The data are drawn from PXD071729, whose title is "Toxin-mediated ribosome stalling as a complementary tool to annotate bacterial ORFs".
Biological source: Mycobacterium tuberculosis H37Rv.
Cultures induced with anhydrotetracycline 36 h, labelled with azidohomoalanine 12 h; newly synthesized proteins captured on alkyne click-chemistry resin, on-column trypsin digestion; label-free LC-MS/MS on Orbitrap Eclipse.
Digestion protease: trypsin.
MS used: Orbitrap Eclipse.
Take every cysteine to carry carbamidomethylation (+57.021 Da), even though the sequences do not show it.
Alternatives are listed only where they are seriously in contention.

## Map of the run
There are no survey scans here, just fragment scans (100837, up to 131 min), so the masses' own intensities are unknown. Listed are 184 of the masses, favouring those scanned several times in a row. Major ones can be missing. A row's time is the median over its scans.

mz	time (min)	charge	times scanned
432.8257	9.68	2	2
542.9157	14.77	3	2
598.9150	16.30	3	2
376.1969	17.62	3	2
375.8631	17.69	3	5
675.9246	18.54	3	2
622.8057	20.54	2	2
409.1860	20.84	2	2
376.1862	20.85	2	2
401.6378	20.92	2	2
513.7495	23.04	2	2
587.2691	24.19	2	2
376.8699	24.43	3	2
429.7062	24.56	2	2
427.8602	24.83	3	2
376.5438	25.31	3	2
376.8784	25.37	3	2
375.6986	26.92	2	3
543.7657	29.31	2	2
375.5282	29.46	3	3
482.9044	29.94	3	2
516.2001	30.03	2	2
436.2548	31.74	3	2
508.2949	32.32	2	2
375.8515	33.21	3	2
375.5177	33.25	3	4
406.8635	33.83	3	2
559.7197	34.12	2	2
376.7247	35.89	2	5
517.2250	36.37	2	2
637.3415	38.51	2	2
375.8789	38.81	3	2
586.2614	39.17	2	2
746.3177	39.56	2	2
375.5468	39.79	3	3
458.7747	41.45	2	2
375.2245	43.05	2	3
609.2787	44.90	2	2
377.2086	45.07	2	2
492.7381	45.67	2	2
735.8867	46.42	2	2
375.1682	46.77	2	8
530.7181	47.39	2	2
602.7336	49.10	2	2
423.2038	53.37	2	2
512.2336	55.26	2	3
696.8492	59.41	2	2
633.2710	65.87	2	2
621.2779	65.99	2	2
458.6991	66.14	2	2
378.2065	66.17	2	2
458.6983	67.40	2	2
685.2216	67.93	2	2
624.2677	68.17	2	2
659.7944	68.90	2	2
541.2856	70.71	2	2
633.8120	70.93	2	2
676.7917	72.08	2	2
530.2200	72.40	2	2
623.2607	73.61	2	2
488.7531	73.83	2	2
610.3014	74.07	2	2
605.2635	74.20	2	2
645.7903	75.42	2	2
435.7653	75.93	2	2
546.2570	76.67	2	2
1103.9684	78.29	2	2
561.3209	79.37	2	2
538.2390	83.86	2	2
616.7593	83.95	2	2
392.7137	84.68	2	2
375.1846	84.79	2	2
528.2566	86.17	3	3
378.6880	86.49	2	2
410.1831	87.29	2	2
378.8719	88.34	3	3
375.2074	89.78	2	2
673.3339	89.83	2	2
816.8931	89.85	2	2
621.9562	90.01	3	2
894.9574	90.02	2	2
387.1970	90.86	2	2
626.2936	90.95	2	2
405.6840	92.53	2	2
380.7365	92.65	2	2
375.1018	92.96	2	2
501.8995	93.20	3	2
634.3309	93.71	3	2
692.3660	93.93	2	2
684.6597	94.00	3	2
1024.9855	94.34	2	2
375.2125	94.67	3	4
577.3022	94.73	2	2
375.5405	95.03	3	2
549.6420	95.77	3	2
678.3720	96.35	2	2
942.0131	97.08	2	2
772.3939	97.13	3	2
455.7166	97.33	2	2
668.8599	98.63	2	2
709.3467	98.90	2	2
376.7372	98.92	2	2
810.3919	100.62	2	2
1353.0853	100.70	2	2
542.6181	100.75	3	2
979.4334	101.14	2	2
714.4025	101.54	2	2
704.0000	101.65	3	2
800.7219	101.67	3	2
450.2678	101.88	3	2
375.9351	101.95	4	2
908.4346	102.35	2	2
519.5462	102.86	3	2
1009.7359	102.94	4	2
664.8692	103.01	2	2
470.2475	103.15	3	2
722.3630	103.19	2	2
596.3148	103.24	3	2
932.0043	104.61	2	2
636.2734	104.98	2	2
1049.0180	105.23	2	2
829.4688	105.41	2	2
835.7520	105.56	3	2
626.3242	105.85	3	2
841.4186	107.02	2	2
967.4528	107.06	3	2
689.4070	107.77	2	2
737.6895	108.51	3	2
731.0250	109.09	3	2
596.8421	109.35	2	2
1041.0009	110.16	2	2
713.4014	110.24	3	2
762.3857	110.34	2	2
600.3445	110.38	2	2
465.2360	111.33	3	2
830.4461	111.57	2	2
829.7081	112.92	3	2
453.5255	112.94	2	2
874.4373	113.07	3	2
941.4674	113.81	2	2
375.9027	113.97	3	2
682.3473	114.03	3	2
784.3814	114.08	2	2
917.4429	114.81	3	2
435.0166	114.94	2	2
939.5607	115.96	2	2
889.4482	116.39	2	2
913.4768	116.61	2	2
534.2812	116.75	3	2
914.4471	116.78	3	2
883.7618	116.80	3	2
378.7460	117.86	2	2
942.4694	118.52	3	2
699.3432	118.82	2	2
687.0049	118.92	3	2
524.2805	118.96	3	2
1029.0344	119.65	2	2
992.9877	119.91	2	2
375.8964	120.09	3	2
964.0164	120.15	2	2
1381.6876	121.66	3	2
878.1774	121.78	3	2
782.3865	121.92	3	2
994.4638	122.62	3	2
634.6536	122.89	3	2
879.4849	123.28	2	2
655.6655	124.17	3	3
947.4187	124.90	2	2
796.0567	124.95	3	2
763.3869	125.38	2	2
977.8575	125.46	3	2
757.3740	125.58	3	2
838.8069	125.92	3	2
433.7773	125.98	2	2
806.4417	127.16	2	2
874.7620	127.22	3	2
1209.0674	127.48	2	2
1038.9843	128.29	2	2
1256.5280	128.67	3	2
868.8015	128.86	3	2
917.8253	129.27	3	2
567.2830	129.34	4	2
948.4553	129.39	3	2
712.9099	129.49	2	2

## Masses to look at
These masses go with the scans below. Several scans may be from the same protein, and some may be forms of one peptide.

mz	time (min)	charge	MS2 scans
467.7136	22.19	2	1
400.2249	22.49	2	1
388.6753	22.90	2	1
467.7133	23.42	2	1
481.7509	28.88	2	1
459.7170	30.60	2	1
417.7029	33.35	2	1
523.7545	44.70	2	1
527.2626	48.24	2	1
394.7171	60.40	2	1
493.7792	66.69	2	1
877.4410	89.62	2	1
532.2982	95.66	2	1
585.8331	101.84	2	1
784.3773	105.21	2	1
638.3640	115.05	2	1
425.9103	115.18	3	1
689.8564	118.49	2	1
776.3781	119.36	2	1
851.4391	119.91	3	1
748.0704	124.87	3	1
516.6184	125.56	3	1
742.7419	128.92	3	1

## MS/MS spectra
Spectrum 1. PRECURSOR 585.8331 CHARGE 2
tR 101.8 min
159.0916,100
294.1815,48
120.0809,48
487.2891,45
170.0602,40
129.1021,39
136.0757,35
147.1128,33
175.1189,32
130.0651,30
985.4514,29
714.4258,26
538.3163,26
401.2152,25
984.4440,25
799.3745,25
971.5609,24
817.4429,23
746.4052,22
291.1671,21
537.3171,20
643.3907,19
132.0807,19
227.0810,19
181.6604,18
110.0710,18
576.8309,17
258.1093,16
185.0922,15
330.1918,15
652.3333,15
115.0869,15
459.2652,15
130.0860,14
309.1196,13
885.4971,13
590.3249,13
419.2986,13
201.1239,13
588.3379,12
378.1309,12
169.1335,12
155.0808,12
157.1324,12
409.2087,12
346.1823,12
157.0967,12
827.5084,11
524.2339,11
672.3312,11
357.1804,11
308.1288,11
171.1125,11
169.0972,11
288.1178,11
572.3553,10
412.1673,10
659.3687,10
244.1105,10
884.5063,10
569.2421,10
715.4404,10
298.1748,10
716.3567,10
Best candidate: QAGSLAALIGNR, 0.90
Source protein: Uncharacterized protein Rv0940c (Rv0940c, P9WKP1)
Matched peaks: 175.12 y1, 346.18 y3, 459.27 y4, 572.36 y5, 576.83 precursor-H2O(2+), 643.39 y6, 714.43 y7, 827.51 y8, 971.56 y10
Likely co-fragmented peptide: AADAVSEALLASATPVSGK/3 at m/z 586.65, with 147.11 y1, 258.11 b3, 291.17 y3, 487.29 y5, 588.34 y6, 659.37 y7, 746.41 y8, 817.44 y9

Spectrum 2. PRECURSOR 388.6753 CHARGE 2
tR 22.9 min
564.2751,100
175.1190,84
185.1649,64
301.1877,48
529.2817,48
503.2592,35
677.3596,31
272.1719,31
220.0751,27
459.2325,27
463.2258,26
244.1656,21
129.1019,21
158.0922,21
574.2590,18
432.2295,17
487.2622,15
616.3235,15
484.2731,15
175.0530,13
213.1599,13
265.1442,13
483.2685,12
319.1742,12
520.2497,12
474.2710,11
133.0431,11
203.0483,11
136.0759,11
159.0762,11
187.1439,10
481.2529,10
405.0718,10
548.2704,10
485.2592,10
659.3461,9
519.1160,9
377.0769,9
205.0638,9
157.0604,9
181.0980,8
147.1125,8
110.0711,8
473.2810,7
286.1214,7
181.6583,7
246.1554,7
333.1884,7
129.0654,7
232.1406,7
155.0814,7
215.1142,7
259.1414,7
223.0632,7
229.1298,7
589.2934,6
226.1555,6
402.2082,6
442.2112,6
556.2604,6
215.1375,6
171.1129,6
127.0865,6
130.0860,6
Best candidate: CSPMGPK, 0.99
Source protein: Protein Rv3753c (Rv3753c, O69720)
Matched peaks: 129.10 y1-H2O, 130.09 y1-NH3, 133.04 a1, 147.11 y1, 220.08 a2, 226.16 y2-H2O, 244.17 y2, 265.14 y5(2+), 286.12 internal PMG, 301.19 y3, 432.23 y4, 529.28 y5

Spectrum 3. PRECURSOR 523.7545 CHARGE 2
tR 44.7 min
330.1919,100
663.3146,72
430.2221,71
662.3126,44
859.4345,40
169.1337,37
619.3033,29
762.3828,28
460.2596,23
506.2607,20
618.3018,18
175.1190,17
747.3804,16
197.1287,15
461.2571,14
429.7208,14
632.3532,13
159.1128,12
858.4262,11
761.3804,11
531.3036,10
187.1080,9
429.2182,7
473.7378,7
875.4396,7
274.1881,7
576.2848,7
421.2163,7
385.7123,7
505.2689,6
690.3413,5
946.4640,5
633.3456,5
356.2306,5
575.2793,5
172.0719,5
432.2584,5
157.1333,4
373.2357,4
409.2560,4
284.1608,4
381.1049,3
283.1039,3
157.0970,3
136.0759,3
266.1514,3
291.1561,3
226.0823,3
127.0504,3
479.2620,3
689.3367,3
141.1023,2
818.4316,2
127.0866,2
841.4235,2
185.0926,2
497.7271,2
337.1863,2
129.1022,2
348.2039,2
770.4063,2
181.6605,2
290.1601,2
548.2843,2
Best candidate: GNQDTAWVR, 0.99
Source protein: Manganese-exporting P-type ATPase (ctpC, P9WPT5)
Matched peaks: 172.07 b2, 175.12 y1, 274.19 y2, 283.10 b3-NH3, 429.22 y7-H2O(2+), 531.30 y4, 632.35 y5, 747.38 y6, 875.44 y7
Likely co-fragmented peptide: VSPVSDGLDR/2 at m/z 522.77, with 187.11 b2, 284.16 b3, 575.28 y5, 662.31 y6, 761.38 y7

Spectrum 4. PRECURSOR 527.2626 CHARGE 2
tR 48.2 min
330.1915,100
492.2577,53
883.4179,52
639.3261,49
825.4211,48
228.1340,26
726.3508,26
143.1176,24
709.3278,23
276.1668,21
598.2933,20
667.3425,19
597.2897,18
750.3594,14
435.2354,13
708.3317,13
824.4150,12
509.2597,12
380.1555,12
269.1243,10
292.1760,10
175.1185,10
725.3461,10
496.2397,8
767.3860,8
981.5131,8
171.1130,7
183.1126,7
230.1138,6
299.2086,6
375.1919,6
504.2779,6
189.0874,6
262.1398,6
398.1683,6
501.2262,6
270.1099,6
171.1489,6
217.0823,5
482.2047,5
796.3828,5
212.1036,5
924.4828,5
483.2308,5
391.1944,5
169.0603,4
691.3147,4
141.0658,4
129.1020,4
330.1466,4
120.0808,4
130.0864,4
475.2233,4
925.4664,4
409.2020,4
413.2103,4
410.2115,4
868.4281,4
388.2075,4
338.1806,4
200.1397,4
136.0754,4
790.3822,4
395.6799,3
Best candidate: AVSEYIDTR, 0.99
Source protein: UPF0603 protein Rv2345 (Rv2345, P9WFJ5)
Matched peaks: 136.08 immonium Y, 143.12 a2, 171.11 b2, 175.12 y1, 276.17 y2, 391.19 y3, 483.23 y8-NH3(2+), 504.28 y4, 667.34 y5, 796.38 y6, 883.42 y7
Likely co-fragmented peptide: AGVVQTSFDK/2 at m/z 526.28, with 228.13 b3, 262.14 y2, 496.24 y4, 597.29 y5, 725.35 y6, 824.42 y7

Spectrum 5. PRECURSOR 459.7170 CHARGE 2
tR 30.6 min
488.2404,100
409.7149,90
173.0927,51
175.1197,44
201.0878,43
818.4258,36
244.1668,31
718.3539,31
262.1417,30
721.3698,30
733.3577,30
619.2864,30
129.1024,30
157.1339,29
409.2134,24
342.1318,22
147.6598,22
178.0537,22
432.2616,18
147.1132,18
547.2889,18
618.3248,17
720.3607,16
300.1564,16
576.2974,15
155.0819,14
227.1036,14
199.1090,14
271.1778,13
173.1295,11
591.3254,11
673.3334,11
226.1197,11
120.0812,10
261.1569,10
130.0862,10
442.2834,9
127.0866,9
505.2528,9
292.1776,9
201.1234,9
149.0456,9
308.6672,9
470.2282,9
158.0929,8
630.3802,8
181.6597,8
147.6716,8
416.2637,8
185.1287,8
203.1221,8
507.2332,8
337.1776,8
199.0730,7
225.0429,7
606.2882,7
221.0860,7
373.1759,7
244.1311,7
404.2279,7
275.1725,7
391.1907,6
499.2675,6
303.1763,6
Best candidate: AEVMPEDK, 0.98
Source protein: Manganese-exporting P-type ATPase (ctpC, P9WPT5)
Matched peaks: 129.10 y1-H2O, 130.09 y1-NH3, 147.11 y1, 173.09 a2, 201.09 b2, 244.13 y2-H2O, 262.14 y2, 300.16 b3, 342.13 internal PED, 373.18 y3-H2O, 391.19 y3, 470.23 y4-H2O, 488.24 y4, 619.29 y5, 718.35 y6

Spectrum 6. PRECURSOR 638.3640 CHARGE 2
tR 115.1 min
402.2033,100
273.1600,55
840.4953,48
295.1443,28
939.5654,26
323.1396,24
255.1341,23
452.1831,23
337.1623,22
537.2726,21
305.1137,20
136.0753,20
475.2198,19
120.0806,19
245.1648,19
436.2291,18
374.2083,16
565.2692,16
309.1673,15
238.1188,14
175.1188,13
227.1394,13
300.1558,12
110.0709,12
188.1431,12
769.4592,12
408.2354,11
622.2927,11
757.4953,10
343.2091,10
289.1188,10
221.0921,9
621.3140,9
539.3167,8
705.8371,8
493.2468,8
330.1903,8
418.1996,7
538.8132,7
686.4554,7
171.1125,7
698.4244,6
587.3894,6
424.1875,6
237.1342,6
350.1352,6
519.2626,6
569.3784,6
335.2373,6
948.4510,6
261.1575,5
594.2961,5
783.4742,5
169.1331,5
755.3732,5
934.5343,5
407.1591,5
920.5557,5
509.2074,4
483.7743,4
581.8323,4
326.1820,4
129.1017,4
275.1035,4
Best candidate: GAAHVAAELIPAR, 0.99
Source protein: Manganese-exporting P-type ATPase (ctpC, P9WPT5)
Matched peaks: 110.07 immonium H, 175.12 y1, 309.17 a4, 326.18 y3-NH3, 337.16 b4, 343.21 y3, 408.24 a5, 436.23 b5, 538.81 y10(2+), 539.32 y10(2+) iso1, 569.38 y5, 698.42 y6, 769.46 y7, 840.50 y8, 939.57 y9

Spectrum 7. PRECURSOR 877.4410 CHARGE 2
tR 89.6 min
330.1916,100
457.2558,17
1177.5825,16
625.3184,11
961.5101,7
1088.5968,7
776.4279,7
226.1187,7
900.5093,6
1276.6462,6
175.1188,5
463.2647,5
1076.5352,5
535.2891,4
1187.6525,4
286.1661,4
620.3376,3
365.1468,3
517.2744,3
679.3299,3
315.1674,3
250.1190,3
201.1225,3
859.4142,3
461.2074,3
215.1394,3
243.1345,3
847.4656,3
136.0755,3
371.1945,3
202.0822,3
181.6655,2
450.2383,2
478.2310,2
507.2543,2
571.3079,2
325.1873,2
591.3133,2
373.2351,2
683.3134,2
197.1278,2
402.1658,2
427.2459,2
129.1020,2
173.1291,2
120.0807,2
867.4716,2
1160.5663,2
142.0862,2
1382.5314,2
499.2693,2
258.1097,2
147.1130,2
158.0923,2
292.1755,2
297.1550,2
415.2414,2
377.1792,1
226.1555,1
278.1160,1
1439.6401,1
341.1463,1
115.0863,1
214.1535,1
Best candidate: LSNYVTDNAGVLTSSGR, 0.99
Source protein: UPF0603 protein Rv2345 (Rv2345, P9WFJ5)
Matched peaks: 136.08 immonium Y, 158.09 y1-NH3, 173.13 a2, 175.12 y1, 201.12 b2, 297.16 b3-H2O, 315.17 b3, 365.15 internal SNY, 402.17 internal TDNA, 450.24 a4, 461.21 b4-NH3, 478.23 b4, 507.25 y5, 620.34 y6, 776.43 y8, 847.47 y9, 961.51 y10, 1076.54 y11, 1160.57 y12-NH3, 1177.58 y12, 1276.65 y13

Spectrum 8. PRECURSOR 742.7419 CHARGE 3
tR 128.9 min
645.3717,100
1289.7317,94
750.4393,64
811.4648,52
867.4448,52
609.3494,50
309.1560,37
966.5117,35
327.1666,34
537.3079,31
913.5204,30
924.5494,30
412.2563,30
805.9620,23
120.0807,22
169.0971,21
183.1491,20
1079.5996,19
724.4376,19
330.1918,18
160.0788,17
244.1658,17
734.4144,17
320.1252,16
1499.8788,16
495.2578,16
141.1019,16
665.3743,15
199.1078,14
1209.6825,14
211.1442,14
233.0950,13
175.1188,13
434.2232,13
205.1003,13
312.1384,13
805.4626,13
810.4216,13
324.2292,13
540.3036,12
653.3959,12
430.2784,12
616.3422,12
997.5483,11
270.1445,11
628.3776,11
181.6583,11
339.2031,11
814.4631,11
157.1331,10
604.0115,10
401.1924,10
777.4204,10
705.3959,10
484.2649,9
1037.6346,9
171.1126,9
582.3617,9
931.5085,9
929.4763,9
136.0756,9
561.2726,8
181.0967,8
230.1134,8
Best candidate: MTPAPTQPIPILVGGHADAALR, 0.99
Source protein: Uncharacterized protein Rv0940c (Rv0940c, P9WKP1)
Matched peaks: 141.10 internal PA-CO, 169.10 internal PA, 171.11 internal TP-CO, 175.12 y1, 181.10 internal TP-H2O, 183.15 internal PI-CO, 199.11 internal TP, 205.10 a2, 211.14 internal PI, 230.11 internal TQ, 233.10 b2, 270.14 internal TPA, 309.16 internal PTQ-H2O, 312.14 b3-H2O, 324.23 internal IPI, 327.17 internal PTQ, 339.20 internal QPI, 401.19 b4, 430.28 y4, 434.22 y9(2+), 495.26 internal PAPTQ, 537.31 internal PTQPI, 540.30 y11(2+), 616.34 y6, 645.37 y13(2+), 665.37 y20(3+), 750.44 y15(2+), 805.46 y16-H2O(2+), 805.96 y16-NH3(2+), 810.42 y8, 814.46 y16(2+), 867.44 y9, 913.52 y18(2+), 966.51 y10, 1079.60 y11, 1289.73 y13, 1499.88 y15
Likely co-fragmented peptide: GAFGDLLSAAGLPAPK/2 at m/z 742.91, with 244.17 y2, 412.26 y4, 582.36 y6, 653.40 y7, 724.44 y8, 811.46 y9, 924.55 y10, 1037.63 y11, 1209.68 y13

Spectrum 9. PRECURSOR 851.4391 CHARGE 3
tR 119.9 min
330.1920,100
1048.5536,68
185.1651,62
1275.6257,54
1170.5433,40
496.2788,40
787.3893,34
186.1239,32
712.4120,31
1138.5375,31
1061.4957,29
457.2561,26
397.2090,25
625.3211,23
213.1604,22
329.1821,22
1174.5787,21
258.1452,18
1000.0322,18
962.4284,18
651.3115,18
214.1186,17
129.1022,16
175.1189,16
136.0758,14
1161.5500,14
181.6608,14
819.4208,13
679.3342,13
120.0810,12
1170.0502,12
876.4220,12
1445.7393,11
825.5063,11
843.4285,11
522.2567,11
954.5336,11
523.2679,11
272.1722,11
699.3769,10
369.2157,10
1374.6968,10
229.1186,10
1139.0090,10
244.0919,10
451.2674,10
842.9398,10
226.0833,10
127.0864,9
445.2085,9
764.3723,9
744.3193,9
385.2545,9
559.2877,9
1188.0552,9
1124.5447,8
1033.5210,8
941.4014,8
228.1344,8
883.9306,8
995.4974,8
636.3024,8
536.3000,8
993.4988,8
Best candidate: NVNEPPEIVDFESEKLPAGQAIR, 0.90
Source protein: Probable fatty-acid-AMP ligase FadD24 (Fatty-acid-AMP synthetase) (Fatty-acid-AMP synthase) (fadD24, O53903)
Matched peaks: 120.08 immonium F, 175.12 y1, 186.12 a2, 214.12 b2, 651.31 b6, 712.41 y7, 825.51 y8, 876.42 b8-NH3, 1000.03 y18(2+), 1033.52 b19(2+), 1048.55 y19(2+), 1124.54 b21-NH3(2+)

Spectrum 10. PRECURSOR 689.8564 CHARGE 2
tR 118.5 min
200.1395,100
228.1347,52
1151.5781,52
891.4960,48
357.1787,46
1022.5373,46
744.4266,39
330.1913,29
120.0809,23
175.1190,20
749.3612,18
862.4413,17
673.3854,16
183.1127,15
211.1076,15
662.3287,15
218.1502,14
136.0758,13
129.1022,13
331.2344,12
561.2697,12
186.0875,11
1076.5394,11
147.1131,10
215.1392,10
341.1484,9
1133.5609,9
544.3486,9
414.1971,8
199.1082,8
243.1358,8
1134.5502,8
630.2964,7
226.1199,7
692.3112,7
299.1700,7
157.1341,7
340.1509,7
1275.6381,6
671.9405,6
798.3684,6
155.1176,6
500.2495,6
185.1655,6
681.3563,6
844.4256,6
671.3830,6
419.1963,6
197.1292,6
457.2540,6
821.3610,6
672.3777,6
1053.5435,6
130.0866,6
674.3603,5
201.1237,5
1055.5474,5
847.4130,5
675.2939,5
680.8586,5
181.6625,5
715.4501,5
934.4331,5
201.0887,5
Best candidate: NLEMFAENVIAK, 0.99
Source protein: Uncharacterized protein Rv0940c (Rv0940c, P9WKP1)
Matched peaks: 120.08 immonium F, 129.10 y1-H2O, 130.09 y1-NH3, 147.11 y1, 200.14 a2, 201.09 internal AE, 201.12 y2-NH3, 211.11 b2-NH3, 215.14 internal LE-CO, 218.15 y2, 228.13 b2, 243.14 internal LE, 331.23 y3, 340.15 b3-NH3, 357.18 b3, 414.20 internal AENV, 544.35 y5, 673.39 y6, 744.43 y7, 891.50 y8, 1022.54 y9, 1133.56 y10-H2O, 1134.55 y10-NH3, 1151.58 y10

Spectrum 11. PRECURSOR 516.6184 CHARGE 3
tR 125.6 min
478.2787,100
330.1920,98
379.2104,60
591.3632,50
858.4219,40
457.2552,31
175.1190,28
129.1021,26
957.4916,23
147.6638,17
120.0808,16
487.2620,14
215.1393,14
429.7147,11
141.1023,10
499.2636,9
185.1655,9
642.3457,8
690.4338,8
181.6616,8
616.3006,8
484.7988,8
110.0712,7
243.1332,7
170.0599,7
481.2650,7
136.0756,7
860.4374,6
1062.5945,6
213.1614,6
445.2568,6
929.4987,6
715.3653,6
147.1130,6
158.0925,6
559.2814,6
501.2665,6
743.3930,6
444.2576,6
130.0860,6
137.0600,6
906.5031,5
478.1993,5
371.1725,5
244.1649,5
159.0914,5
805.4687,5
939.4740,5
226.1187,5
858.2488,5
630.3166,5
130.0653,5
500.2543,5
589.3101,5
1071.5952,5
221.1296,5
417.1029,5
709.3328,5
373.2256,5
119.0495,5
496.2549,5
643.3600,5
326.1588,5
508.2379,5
Best candidate: LEDKGVTDVIVGFR, 0.99
Source protein: Uncharacterized protein Rv0940c (Rv0940c, P9WKP1)
Matched peaks: 120.08 immonium F, 158.09 y1-NH3, 175.12 y1, 185.17 internal VI-CO, 213.16 internal VI, 215.14 a2, 243.13 b2, 379.21 y3, 429.71 b8(2+), 478.28 y4, 591.36 y5, 642.35 b6, 690.43 y6, 743.39 b7, 858.42 b8, 906.50 y8, 929.50 a9, 939.47 b9-H2O, 957.49 b9, 1062.59 y10

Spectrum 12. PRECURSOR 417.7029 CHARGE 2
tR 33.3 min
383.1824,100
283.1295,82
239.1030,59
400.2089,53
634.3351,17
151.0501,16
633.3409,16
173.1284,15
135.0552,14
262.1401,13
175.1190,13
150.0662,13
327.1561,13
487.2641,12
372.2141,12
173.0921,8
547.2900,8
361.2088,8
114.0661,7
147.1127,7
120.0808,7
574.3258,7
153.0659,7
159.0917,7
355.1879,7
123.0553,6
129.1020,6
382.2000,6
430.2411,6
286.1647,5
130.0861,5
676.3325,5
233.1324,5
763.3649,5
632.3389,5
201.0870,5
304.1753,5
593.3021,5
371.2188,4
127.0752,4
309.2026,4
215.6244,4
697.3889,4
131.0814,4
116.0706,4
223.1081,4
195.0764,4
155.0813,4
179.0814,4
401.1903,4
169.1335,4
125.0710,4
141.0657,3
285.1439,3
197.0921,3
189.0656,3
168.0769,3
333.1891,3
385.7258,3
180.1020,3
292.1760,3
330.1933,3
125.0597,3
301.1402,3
Best candidate: ASEWVDK, 0.90
Source protein: Manganese-exporting P-type ATPase (ctpC, P9WPT5)
Matched peaks: 129.10 y1-H2O, 130.09 y1-NH3, 131.08 a2, 141.07 b2-H2O, 147.11 y1, 159.09 immonium W, 262.14 y2, 361.21 y3, 547.29 y4, 676.33 y5, 763.36 y6

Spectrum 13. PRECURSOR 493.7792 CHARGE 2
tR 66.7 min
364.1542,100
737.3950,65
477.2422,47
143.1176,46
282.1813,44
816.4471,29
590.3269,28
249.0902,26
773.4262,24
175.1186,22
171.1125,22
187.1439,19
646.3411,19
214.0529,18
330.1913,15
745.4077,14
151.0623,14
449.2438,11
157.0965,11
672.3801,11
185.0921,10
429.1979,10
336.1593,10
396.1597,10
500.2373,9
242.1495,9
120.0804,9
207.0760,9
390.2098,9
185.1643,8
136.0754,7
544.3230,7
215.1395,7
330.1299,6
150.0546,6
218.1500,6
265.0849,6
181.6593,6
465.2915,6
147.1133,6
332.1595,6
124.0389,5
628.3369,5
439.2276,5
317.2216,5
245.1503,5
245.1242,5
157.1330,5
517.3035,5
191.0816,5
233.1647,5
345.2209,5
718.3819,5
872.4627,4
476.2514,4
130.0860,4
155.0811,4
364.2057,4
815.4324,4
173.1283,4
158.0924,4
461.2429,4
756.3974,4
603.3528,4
Best candidate: AVAVEEAVAK, 0.99
Source protein: Manganese-exporting P-type ATPase (ctpC, P9WPT5)
Matched peaks: 130.09 y1-NH3, 143.12 a2, 147.11 y1, 171.11 b2, 218.15 y2, 242.15 b3, 317.22 y3, 330.13 internal EEA, 364.21 y7-H2O(2+), 429.20 internal AVEE, 517.30 y5, 628.34 y6-H2O, 646.34 y6, 745.41 y7, 816.45 y8
Likely co-fragmented peptide: TM[+15.9949]FISGASR/2 at m/z 493.24, with 175.12 y1, 249.09 b2, 390.21 y4, 396.16 b3, 477.24 y5, 590.33 y6, 737.40 y7

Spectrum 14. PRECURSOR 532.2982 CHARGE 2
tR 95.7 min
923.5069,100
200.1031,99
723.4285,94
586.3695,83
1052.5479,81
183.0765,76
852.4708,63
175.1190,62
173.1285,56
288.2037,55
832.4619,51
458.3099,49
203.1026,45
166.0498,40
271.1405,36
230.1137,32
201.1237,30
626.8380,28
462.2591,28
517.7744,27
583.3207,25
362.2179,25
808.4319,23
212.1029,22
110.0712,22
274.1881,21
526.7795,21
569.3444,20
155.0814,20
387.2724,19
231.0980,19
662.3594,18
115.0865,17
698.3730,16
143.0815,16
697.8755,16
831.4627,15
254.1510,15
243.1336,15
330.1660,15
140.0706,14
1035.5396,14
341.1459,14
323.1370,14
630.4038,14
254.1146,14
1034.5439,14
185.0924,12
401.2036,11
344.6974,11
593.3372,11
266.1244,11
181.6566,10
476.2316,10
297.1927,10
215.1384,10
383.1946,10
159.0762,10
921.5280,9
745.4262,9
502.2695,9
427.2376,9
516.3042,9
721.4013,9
Best candidate: AALSQAFTVR, 0.90
Source protein: UPF0603 protein Rv2345 (Rv2345, P9WFJ5)
Matched peaks: 115.09 a2, 143.08 b2, 175.12 y1, 274.19 y2, 593.34 y5, 721.40 y6, 808.43 y7
Likely co-fragmented peptide: AQAASLEAEHQAIVR/3 at m/z 531.95, with 200.10 b2, 271.14 b3, 387.27 y3, 458.31 y4, 586.37 y5, 723.43 y6, 852.47 y7, 923.51 y8, 1052.55 y9

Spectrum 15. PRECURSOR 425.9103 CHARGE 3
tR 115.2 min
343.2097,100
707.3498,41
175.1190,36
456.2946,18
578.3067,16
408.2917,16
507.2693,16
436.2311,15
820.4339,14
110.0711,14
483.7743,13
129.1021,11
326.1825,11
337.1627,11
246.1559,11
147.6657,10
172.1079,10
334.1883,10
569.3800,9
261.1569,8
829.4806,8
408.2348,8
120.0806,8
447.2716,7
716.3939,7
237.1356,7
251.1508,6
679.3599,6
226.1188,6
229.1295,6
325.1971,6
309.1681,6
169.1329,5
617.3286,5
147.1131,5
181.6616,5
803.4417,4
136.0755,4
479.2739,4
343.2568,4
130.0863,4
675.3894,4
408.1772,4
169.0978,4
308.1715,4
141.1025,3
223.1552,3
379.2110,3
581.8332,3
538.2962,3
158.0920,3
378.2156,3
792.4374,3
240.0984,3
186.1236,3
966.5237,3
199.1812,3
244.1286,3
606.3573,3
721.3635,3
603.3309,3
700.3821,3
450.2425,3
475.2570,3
The same neutral mass as scan 6, in a different charge state and at about the same time. Recurring here: scan 6's b4, b5, y1, y3 and y5.
Best candidate: GAAHVAAELIPAR, 0.99
Source protein: Manganese-exporting P-type ATPase (ctpC, P9WPT5)
Matched peaks: 110.07 immonium H, 141.10 internal PA-CO, 158.09 y1-NH3, 169.10 internal PA, 172.11 y3(2+), 175.12 y1, 229.13 y2-NH3, 237.14 internal HV, 246.16 y2, 308.17 internal AHV, 309.17 a4, 325.20 y3-H2O, 326.18 y3-NH3, 337.16 b4, 343.21 y3, 379.21 internal AAHV, 408.23 a5, 436.23 b5, 456.29 y4, 479.27 a6, 507.27 b6, 569.38 y5, 578.31 b7, 707.35 b8, 792.44 a9, 820.43 b9

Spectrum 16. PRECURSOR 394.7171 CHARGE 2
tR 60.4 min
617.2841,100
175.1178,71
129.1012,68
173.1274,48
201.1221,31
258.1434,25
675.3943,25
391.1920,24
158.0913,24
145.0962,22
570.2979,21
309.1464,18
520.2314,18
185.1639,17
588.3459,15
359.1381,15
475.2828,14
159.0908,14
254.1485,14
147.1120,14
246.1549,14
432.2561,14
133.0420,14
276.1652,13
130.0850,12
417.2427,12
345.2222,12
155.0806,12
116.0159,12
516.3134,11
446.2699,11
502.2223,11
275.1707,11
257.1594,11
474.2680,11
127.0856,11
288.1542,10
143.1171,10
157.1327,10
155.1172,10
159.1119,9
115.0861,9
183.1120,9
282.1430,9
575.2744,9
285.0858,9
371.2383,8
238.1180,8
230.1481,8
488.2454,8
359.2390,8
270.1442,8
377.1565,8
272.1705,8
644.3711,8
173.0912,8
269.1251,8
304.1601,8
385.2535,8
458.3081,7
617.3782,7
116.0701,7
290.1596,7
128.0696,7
Best candidate: AKDDLAR, 0.50; or SGGLVEAR, 0.05; or anything else, 0.45
The evidence is split between these peptides.
Matched peaks, taking the likeliest candidate: 158.09 y1-NH3, 175.12 y1, 183.11 b2-NH3, 246.15 y2, 359.24 y3, 474.27 y4

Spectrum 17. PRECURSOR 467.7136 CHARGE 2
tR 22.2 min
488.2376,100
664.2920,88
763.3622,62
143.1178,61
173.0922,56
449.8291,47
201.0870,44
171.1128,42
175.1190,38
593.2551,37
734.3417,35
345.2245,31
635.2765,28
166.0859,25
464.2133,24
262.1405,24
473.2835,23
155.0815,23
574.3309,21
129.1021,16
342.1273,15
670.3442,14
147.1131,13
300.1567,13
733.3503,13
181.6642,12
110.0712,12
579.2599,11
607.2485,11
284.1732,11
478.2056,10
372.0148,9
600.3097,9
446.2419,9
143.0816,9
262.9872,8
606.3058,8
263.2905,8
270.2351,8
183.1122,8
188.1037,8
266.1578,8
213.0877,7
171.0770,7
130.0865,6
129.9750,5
Relative to scan 5, this peptide measures about 15.99 Da heavier. Shared peaks include scan 5's b2, b3, y1, y2 and y4. Shifted by that mass: scan 5's y5 to 635.28, y6 to 734.34.
Best candidate: AEVM[+15.9949]PEDK, 0.99
Source protein: Manganese-exporting P-type ATPase (ctpC, P9WPT5)
Matched peaks: 129.10 y1-H2O, 130.09 y1-NH3, 147.11 y1, 173.09 a2, 201.09 b2, 262.14 y2, 300.16 b3, 488.24 y4, 635.28 y5, 670.34 y6-CH4SO, 734.34 y6

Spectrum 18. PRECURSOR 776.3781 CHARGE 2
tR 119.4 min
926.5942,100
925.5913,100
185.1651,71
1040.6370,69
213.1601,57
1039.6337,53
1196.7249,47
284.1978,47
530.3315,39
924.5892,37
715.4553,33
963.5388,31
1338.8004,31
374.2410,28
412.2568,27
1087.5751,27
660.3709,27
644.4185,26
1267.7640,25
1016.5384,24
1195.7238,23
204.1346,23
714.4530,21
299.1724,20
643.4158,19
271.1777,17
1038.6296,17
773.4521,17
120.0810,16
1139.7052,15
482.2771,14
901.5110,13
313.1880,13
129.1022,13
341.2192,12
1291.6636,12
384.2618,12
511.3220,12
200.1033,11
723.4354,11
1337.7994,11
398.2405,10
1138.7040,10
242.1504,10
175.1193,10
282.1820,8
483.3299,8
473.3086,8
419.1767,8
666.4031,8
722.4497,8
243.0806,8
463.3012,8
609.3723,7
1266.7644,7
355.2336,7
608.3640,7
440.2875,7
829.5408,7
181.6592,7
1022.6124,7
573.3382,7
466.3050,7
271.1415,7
Best candidate: EMGFADQLSAVIDR, 0.90
Source protein: Protein Rv3753c (Rv3753c, O69720)
Matched peaks: 120.08 immonium F, 175.12 y1, 243.08 b2-H2O, 573.34 y5, 660.37 y6, 773.45 y7, 901.51 y8, 1016.54 y9, 1087.58 y10, 1291.66 y12
Likely co-fragmented peptide: LVAAGVNPIALGVGIGK/2 at m/z 774.98, with 204.13 y2, 213.16 b2, 284.20 b3, 355.23 b4, 374.24 y4, 412.26 b5, 473.31 y5, 511.32 b6, 530.33 y6, 643.42 y7, 714.45 y8, 924.59 y10, 1038.63 y11

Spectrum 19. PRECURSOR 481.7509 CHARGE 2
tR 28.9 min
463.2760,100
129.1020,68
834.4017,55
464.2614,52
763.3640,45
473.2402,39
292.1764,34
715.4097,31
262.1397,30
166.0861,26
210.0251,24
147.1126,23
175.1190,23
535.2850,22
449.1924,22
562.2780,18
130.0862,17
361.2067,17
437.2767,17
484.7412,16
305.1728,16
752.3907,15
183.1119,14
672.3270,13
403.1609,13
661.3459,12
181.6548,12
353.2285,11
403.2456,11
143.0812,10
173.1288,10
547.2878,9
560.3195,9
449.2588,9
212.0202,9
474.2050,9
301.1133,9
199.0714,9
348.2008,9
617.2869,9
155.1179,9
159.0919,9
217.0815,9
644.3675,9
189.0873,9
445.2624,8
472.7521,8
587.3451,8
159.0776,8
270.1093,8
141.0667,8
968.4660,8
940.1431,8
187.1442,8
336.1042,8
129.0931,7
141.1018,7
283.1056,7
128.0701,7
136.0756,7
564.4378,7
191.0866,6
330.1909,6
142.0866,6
Relative to scan 12, this peptide measures about 128.10 Da heavier. Shared peaks include scan 12's y1, y2, y3, y4 and y6.
Best candidate: KASEWVDK, 0.99
Source protein: Manganese-exporting P-type ATPase (ctpC, P9WPT5)
Matched peaks: 129.10 y1-H2O, 130.09 y1-NH3, 147.11 y1, 159.09 immonium W, 183.11 b2-NH3, 262.14 y2, 361.21 y3, 403.16 internal SEW, 472.75 precursor-H2O(2+), 473.24 precursor-NH3(2+), 547.29 y4, 763.36 y6, 834.40 y7

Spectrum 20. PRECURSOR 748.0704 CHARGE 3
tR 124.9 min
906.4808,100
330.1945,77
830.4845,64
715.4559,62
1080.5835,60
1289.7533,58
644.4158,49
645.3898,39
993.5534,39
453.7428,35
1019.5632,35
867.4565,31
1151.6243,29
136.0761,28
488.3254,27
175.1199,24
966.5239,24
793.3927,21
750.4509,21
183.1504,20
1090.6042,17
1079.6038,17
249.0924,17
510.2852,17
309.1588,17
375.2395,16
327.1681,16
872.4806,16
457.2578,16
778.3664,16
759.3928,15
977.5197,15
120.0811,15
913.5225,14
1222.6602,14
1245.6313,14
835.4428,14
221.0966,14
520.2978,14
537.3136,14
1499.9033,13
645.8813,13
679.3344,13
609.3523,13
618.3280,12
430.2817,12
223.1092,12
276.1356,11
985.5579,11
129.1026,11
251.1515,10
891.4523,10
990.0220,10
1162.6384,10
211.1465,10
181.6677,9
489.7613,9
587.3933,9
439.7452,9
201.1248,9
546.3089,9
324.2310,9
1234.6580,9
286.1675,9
Compared with scan 8, the neutral mass is about 15.99 Da heavier. The peaks in common include that scan's y4, y9, y10, y11, y13, y15, y15(2+) and y18(2+).
Best candidate: M[+15.9949]TPAPTQPIPILVGGHADAALR, 0.90
Source protein: Uncharacterized protein Rv0940c (Rv0940c, P9WKP1)
Matched peaks: 175.12 y1, 221.10 a2, 249.09 b2, 430.28 y4, 750.45 y15(2+), 793.39 y8-NH3, 867.46 y9, 913.52 y18(2+), 966.52 y10, 1079.60 y11, 1289.75 y13, 1499.90 y15
Likely co-fragmented peptide: LPAHVTSEAIAASYDAGVLTVR/3 at m/z 747.73, with 211.15 b2, 375.24 y3, 488.33 y4, 587.39 y5, 644.42 y6, 715.46 y7, 830.48 y8, 835.44 b8, 906.48 b9, 993.55 y9, 1019.56 b10, 1080.58 y10, 1090.60 b11, 1151.62 y11, 1222.66 y12

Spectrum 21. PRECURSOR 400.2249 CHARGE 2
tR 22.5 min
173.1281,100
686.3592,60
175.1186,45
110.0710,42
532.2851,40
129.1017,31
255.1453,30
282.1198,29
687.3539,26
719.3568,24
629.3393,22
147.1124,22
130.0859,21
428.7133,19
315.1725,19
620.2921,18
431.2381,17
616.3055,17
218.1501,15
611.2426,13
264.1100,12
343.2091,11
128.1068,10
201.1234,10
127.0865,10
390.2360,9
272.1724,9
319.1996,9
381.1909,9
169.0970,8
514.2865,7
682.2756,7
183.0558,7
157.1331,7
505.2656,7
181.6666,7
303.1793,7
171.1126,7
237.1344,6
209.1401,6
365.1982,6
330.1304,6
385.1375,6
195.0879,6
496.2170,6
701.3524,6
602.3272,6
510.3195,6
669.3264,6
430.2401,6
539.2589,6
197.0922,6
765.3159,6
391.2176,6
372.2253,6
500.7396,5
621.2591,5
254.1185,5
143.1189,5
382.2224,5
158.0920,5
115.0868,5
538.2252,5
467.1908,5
Best candidate: IGPTQQR, 0.99
Source protein: UPF0603 protein Rv2345 (Rv2345, P9WFJ5)
Matched peaks: 143.12 a2, 158.09 y1-NH3, 171.11 b2, 175.12 y1, 303.18 y2, 315.17 y5(2+), 391.22 precursor-H2O(2+), 431.24 y3, 532.29 y4, 629.34 y5, 669.33 y6-NH3, 686.36 y6
Likely co-fragmented peptide: TVSGHVDDATAK/3 at m/z 400.87, with 147.11 y1, 201.12 b2, 218.15 y2, 319.20 y3, 390.24 y4, 505.27 y5, 620.29 y6, 719.36 y7

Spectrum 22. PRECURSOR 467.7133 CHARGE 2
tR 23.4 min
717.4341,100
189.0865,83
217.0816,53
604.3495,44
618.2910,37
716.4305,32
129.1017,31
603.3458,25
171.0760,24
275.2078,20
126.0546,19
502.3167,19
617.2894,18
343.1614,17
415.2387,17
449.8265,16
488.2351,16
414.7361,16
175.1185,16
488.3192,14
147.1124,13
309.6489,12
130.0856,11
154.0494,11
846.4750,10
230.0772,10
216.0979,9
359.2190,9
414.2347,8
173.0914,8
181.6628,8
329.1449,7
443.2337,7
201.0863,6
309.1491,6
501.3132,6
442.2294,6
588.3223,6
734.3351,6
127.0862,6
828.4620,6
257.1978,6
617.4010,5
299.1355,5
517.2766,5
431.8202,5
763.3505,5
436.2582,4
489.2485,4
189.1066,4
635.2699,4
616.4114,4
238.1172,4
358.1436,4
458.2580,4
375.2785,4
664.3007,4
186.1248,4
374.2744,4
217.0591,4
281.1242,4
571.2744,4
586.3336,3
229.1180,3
The same precursor as scan 17. Recurring here: scan 17's b2, y1, y4, y5 and y6.
Best candidate: AEVM[+15.9949]PEDK, 0.90
Source protein: Manganese-exporting P-type ATPase (ctpC, P9WPT5)
Matched peaks: 129.10 y1-H2O, 130.09 y1-NH3, 147.11 y1, 173.09 a2, 201.09 b2, 488.24 y4, 571.27 y5-CH4SO, 635.27 y5, 734.34 y6
Likely co-fragmented peptide: SEIDNVKK/2 at m/z 466.76, with 217.08 b2, 275.21 y2, 374.27 y3, 488.32 y4, 603.35 y5, 716.43 y6

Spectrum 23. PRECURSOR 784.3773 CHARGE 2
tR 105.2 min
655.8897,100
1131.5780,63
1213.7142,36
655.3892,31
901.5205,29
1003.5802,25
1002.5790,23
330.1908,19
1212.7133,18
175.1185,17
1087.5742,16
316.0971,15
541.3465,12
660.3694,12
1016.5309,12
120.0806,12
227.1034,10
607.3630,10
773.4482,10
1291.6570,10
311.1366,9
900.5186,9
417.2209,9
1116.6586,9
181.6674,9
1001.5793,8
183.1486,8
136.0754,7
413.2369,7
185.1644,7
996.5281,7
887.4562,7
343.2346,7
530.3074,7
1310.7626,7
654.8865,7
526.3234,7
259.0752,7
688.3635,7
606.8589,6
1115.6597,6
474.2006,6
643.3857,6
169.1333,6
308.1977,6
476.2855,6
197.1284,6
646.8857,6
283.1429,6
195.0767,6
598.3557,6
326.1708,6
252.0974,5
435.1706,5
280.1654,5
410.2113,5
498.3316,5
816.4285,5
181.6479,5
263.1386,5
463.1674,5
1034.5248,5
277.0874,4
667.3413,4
Relative to scan 18, the neutral mass is about 16.00 Da heavier. Shared peaks include scan 18's y1, y6, y7, y8, y9, y10 and y12.
Best candidate: EM[+15.9949]GFADQLSAVIDR, 0.99
Source protein: Protein Rv3753c (Rv3753c, O69720)
Matched peaks: 120.08 immonium F, 175.12 y1, 259.08 b2-H2O, 277.09 b2, 316.10 b3-H2O, 463.17 b4-H2O, 660.37 y6, 773.45 y7, 901.52 y8, 1016.53 y9, 1087.57 y10, 1291.66 y12
Likely co-fragmented peptide: AGEPPLTGSLLIGGAGR/2 at m/z 783.44, with 417.22 y5, 530.31 y6, 643.39 y7, 1001.58 y11

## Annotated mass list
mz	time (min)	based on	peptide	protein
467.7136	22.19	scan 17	AEVM[+15.9949]PEDK	ctpC
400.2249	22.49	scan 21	IGPTQQR	Rv2345
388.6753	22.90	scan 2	CSPMGPK	Rv3753c
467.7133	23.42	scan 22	AEVM[+15.9949]PEDK	ctpC
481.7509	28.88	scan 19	KASEWVDK	ctpC
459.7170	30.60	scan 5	AEVMPEDK	ctpC
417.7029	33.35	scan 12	ASEWVDK	ctpC
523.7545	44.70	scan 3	GNQDTAWVR	ctpC
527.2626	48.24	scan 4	AVSEYIDTR	Rv2345
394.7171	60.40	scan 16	AKDDLAR (uncertain)	-
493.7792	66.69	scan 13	AVAVEEAVAK	ctpC
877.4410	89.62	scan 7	LSNYVTDNAGVLTSSGR	Rv2345
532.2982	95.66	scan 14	AALSQAFTVR	Rv2345
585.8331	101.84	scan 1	QAGSLAALIGNR	Rv0940c
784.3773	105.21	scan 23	EM[+15.9949]GFADQLSAVIDR	Rv3753c
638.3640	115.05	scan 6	GAAHVAAELIPAR	ctpC
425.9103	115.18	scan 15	GAAHVAAELIPAR	ctpC
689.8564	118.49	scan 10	NLEMFAENVIAK	Rv0940c
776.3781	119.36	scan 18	EMGFADQLSAVIDR	Rv3753c
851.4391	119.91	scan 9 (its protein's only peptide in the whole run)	NVNEPPEIVDFESEKLPAGQAIR	fadD24 (rests on one peptide)
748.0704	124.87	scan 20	M[+15.9949]TPAPTQPIPILVGGHADAALR	Rv0940c
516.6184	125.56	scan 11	LEDKGVTDVIVGFR	Rv0940c
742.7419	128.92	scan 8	MTPAPTQPIPILVGGHADAALR	Rv0940c

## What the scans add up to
- Scans 1, 8, 10, 11 and 20: 4 peptides of Uncharacterized protein Rv0940c (Rv0940c, P9WKP1). These scans cover residues 99-110, 168-189, 245-258 and 276-287 of its 288 residues.
- Scans 2, 18 and 23: 2 peptides of Protein Rv3753c (Rv3753c, O69720). These scans cover residues 32-38 and 157-170 of its 173 residues.
- Scans 3, 5, 6, 12, 13, 15, 17, 19 and 22: 6 peptides of Manganese-exporting P-type ATPase (ctpC, P9WPT5). These scans cover residues 27-36, 72-84, 207-215, 506-513 and 584-591 of its 718 residues.
- Scans 4, 7, 14 and 21: 4 peptides of UPF0603 protein Rv2345 (Rv2345, P9WFJ5). These scans cover residues 32-48, 262-271, 338-344 and 531-539 of its 660 residues.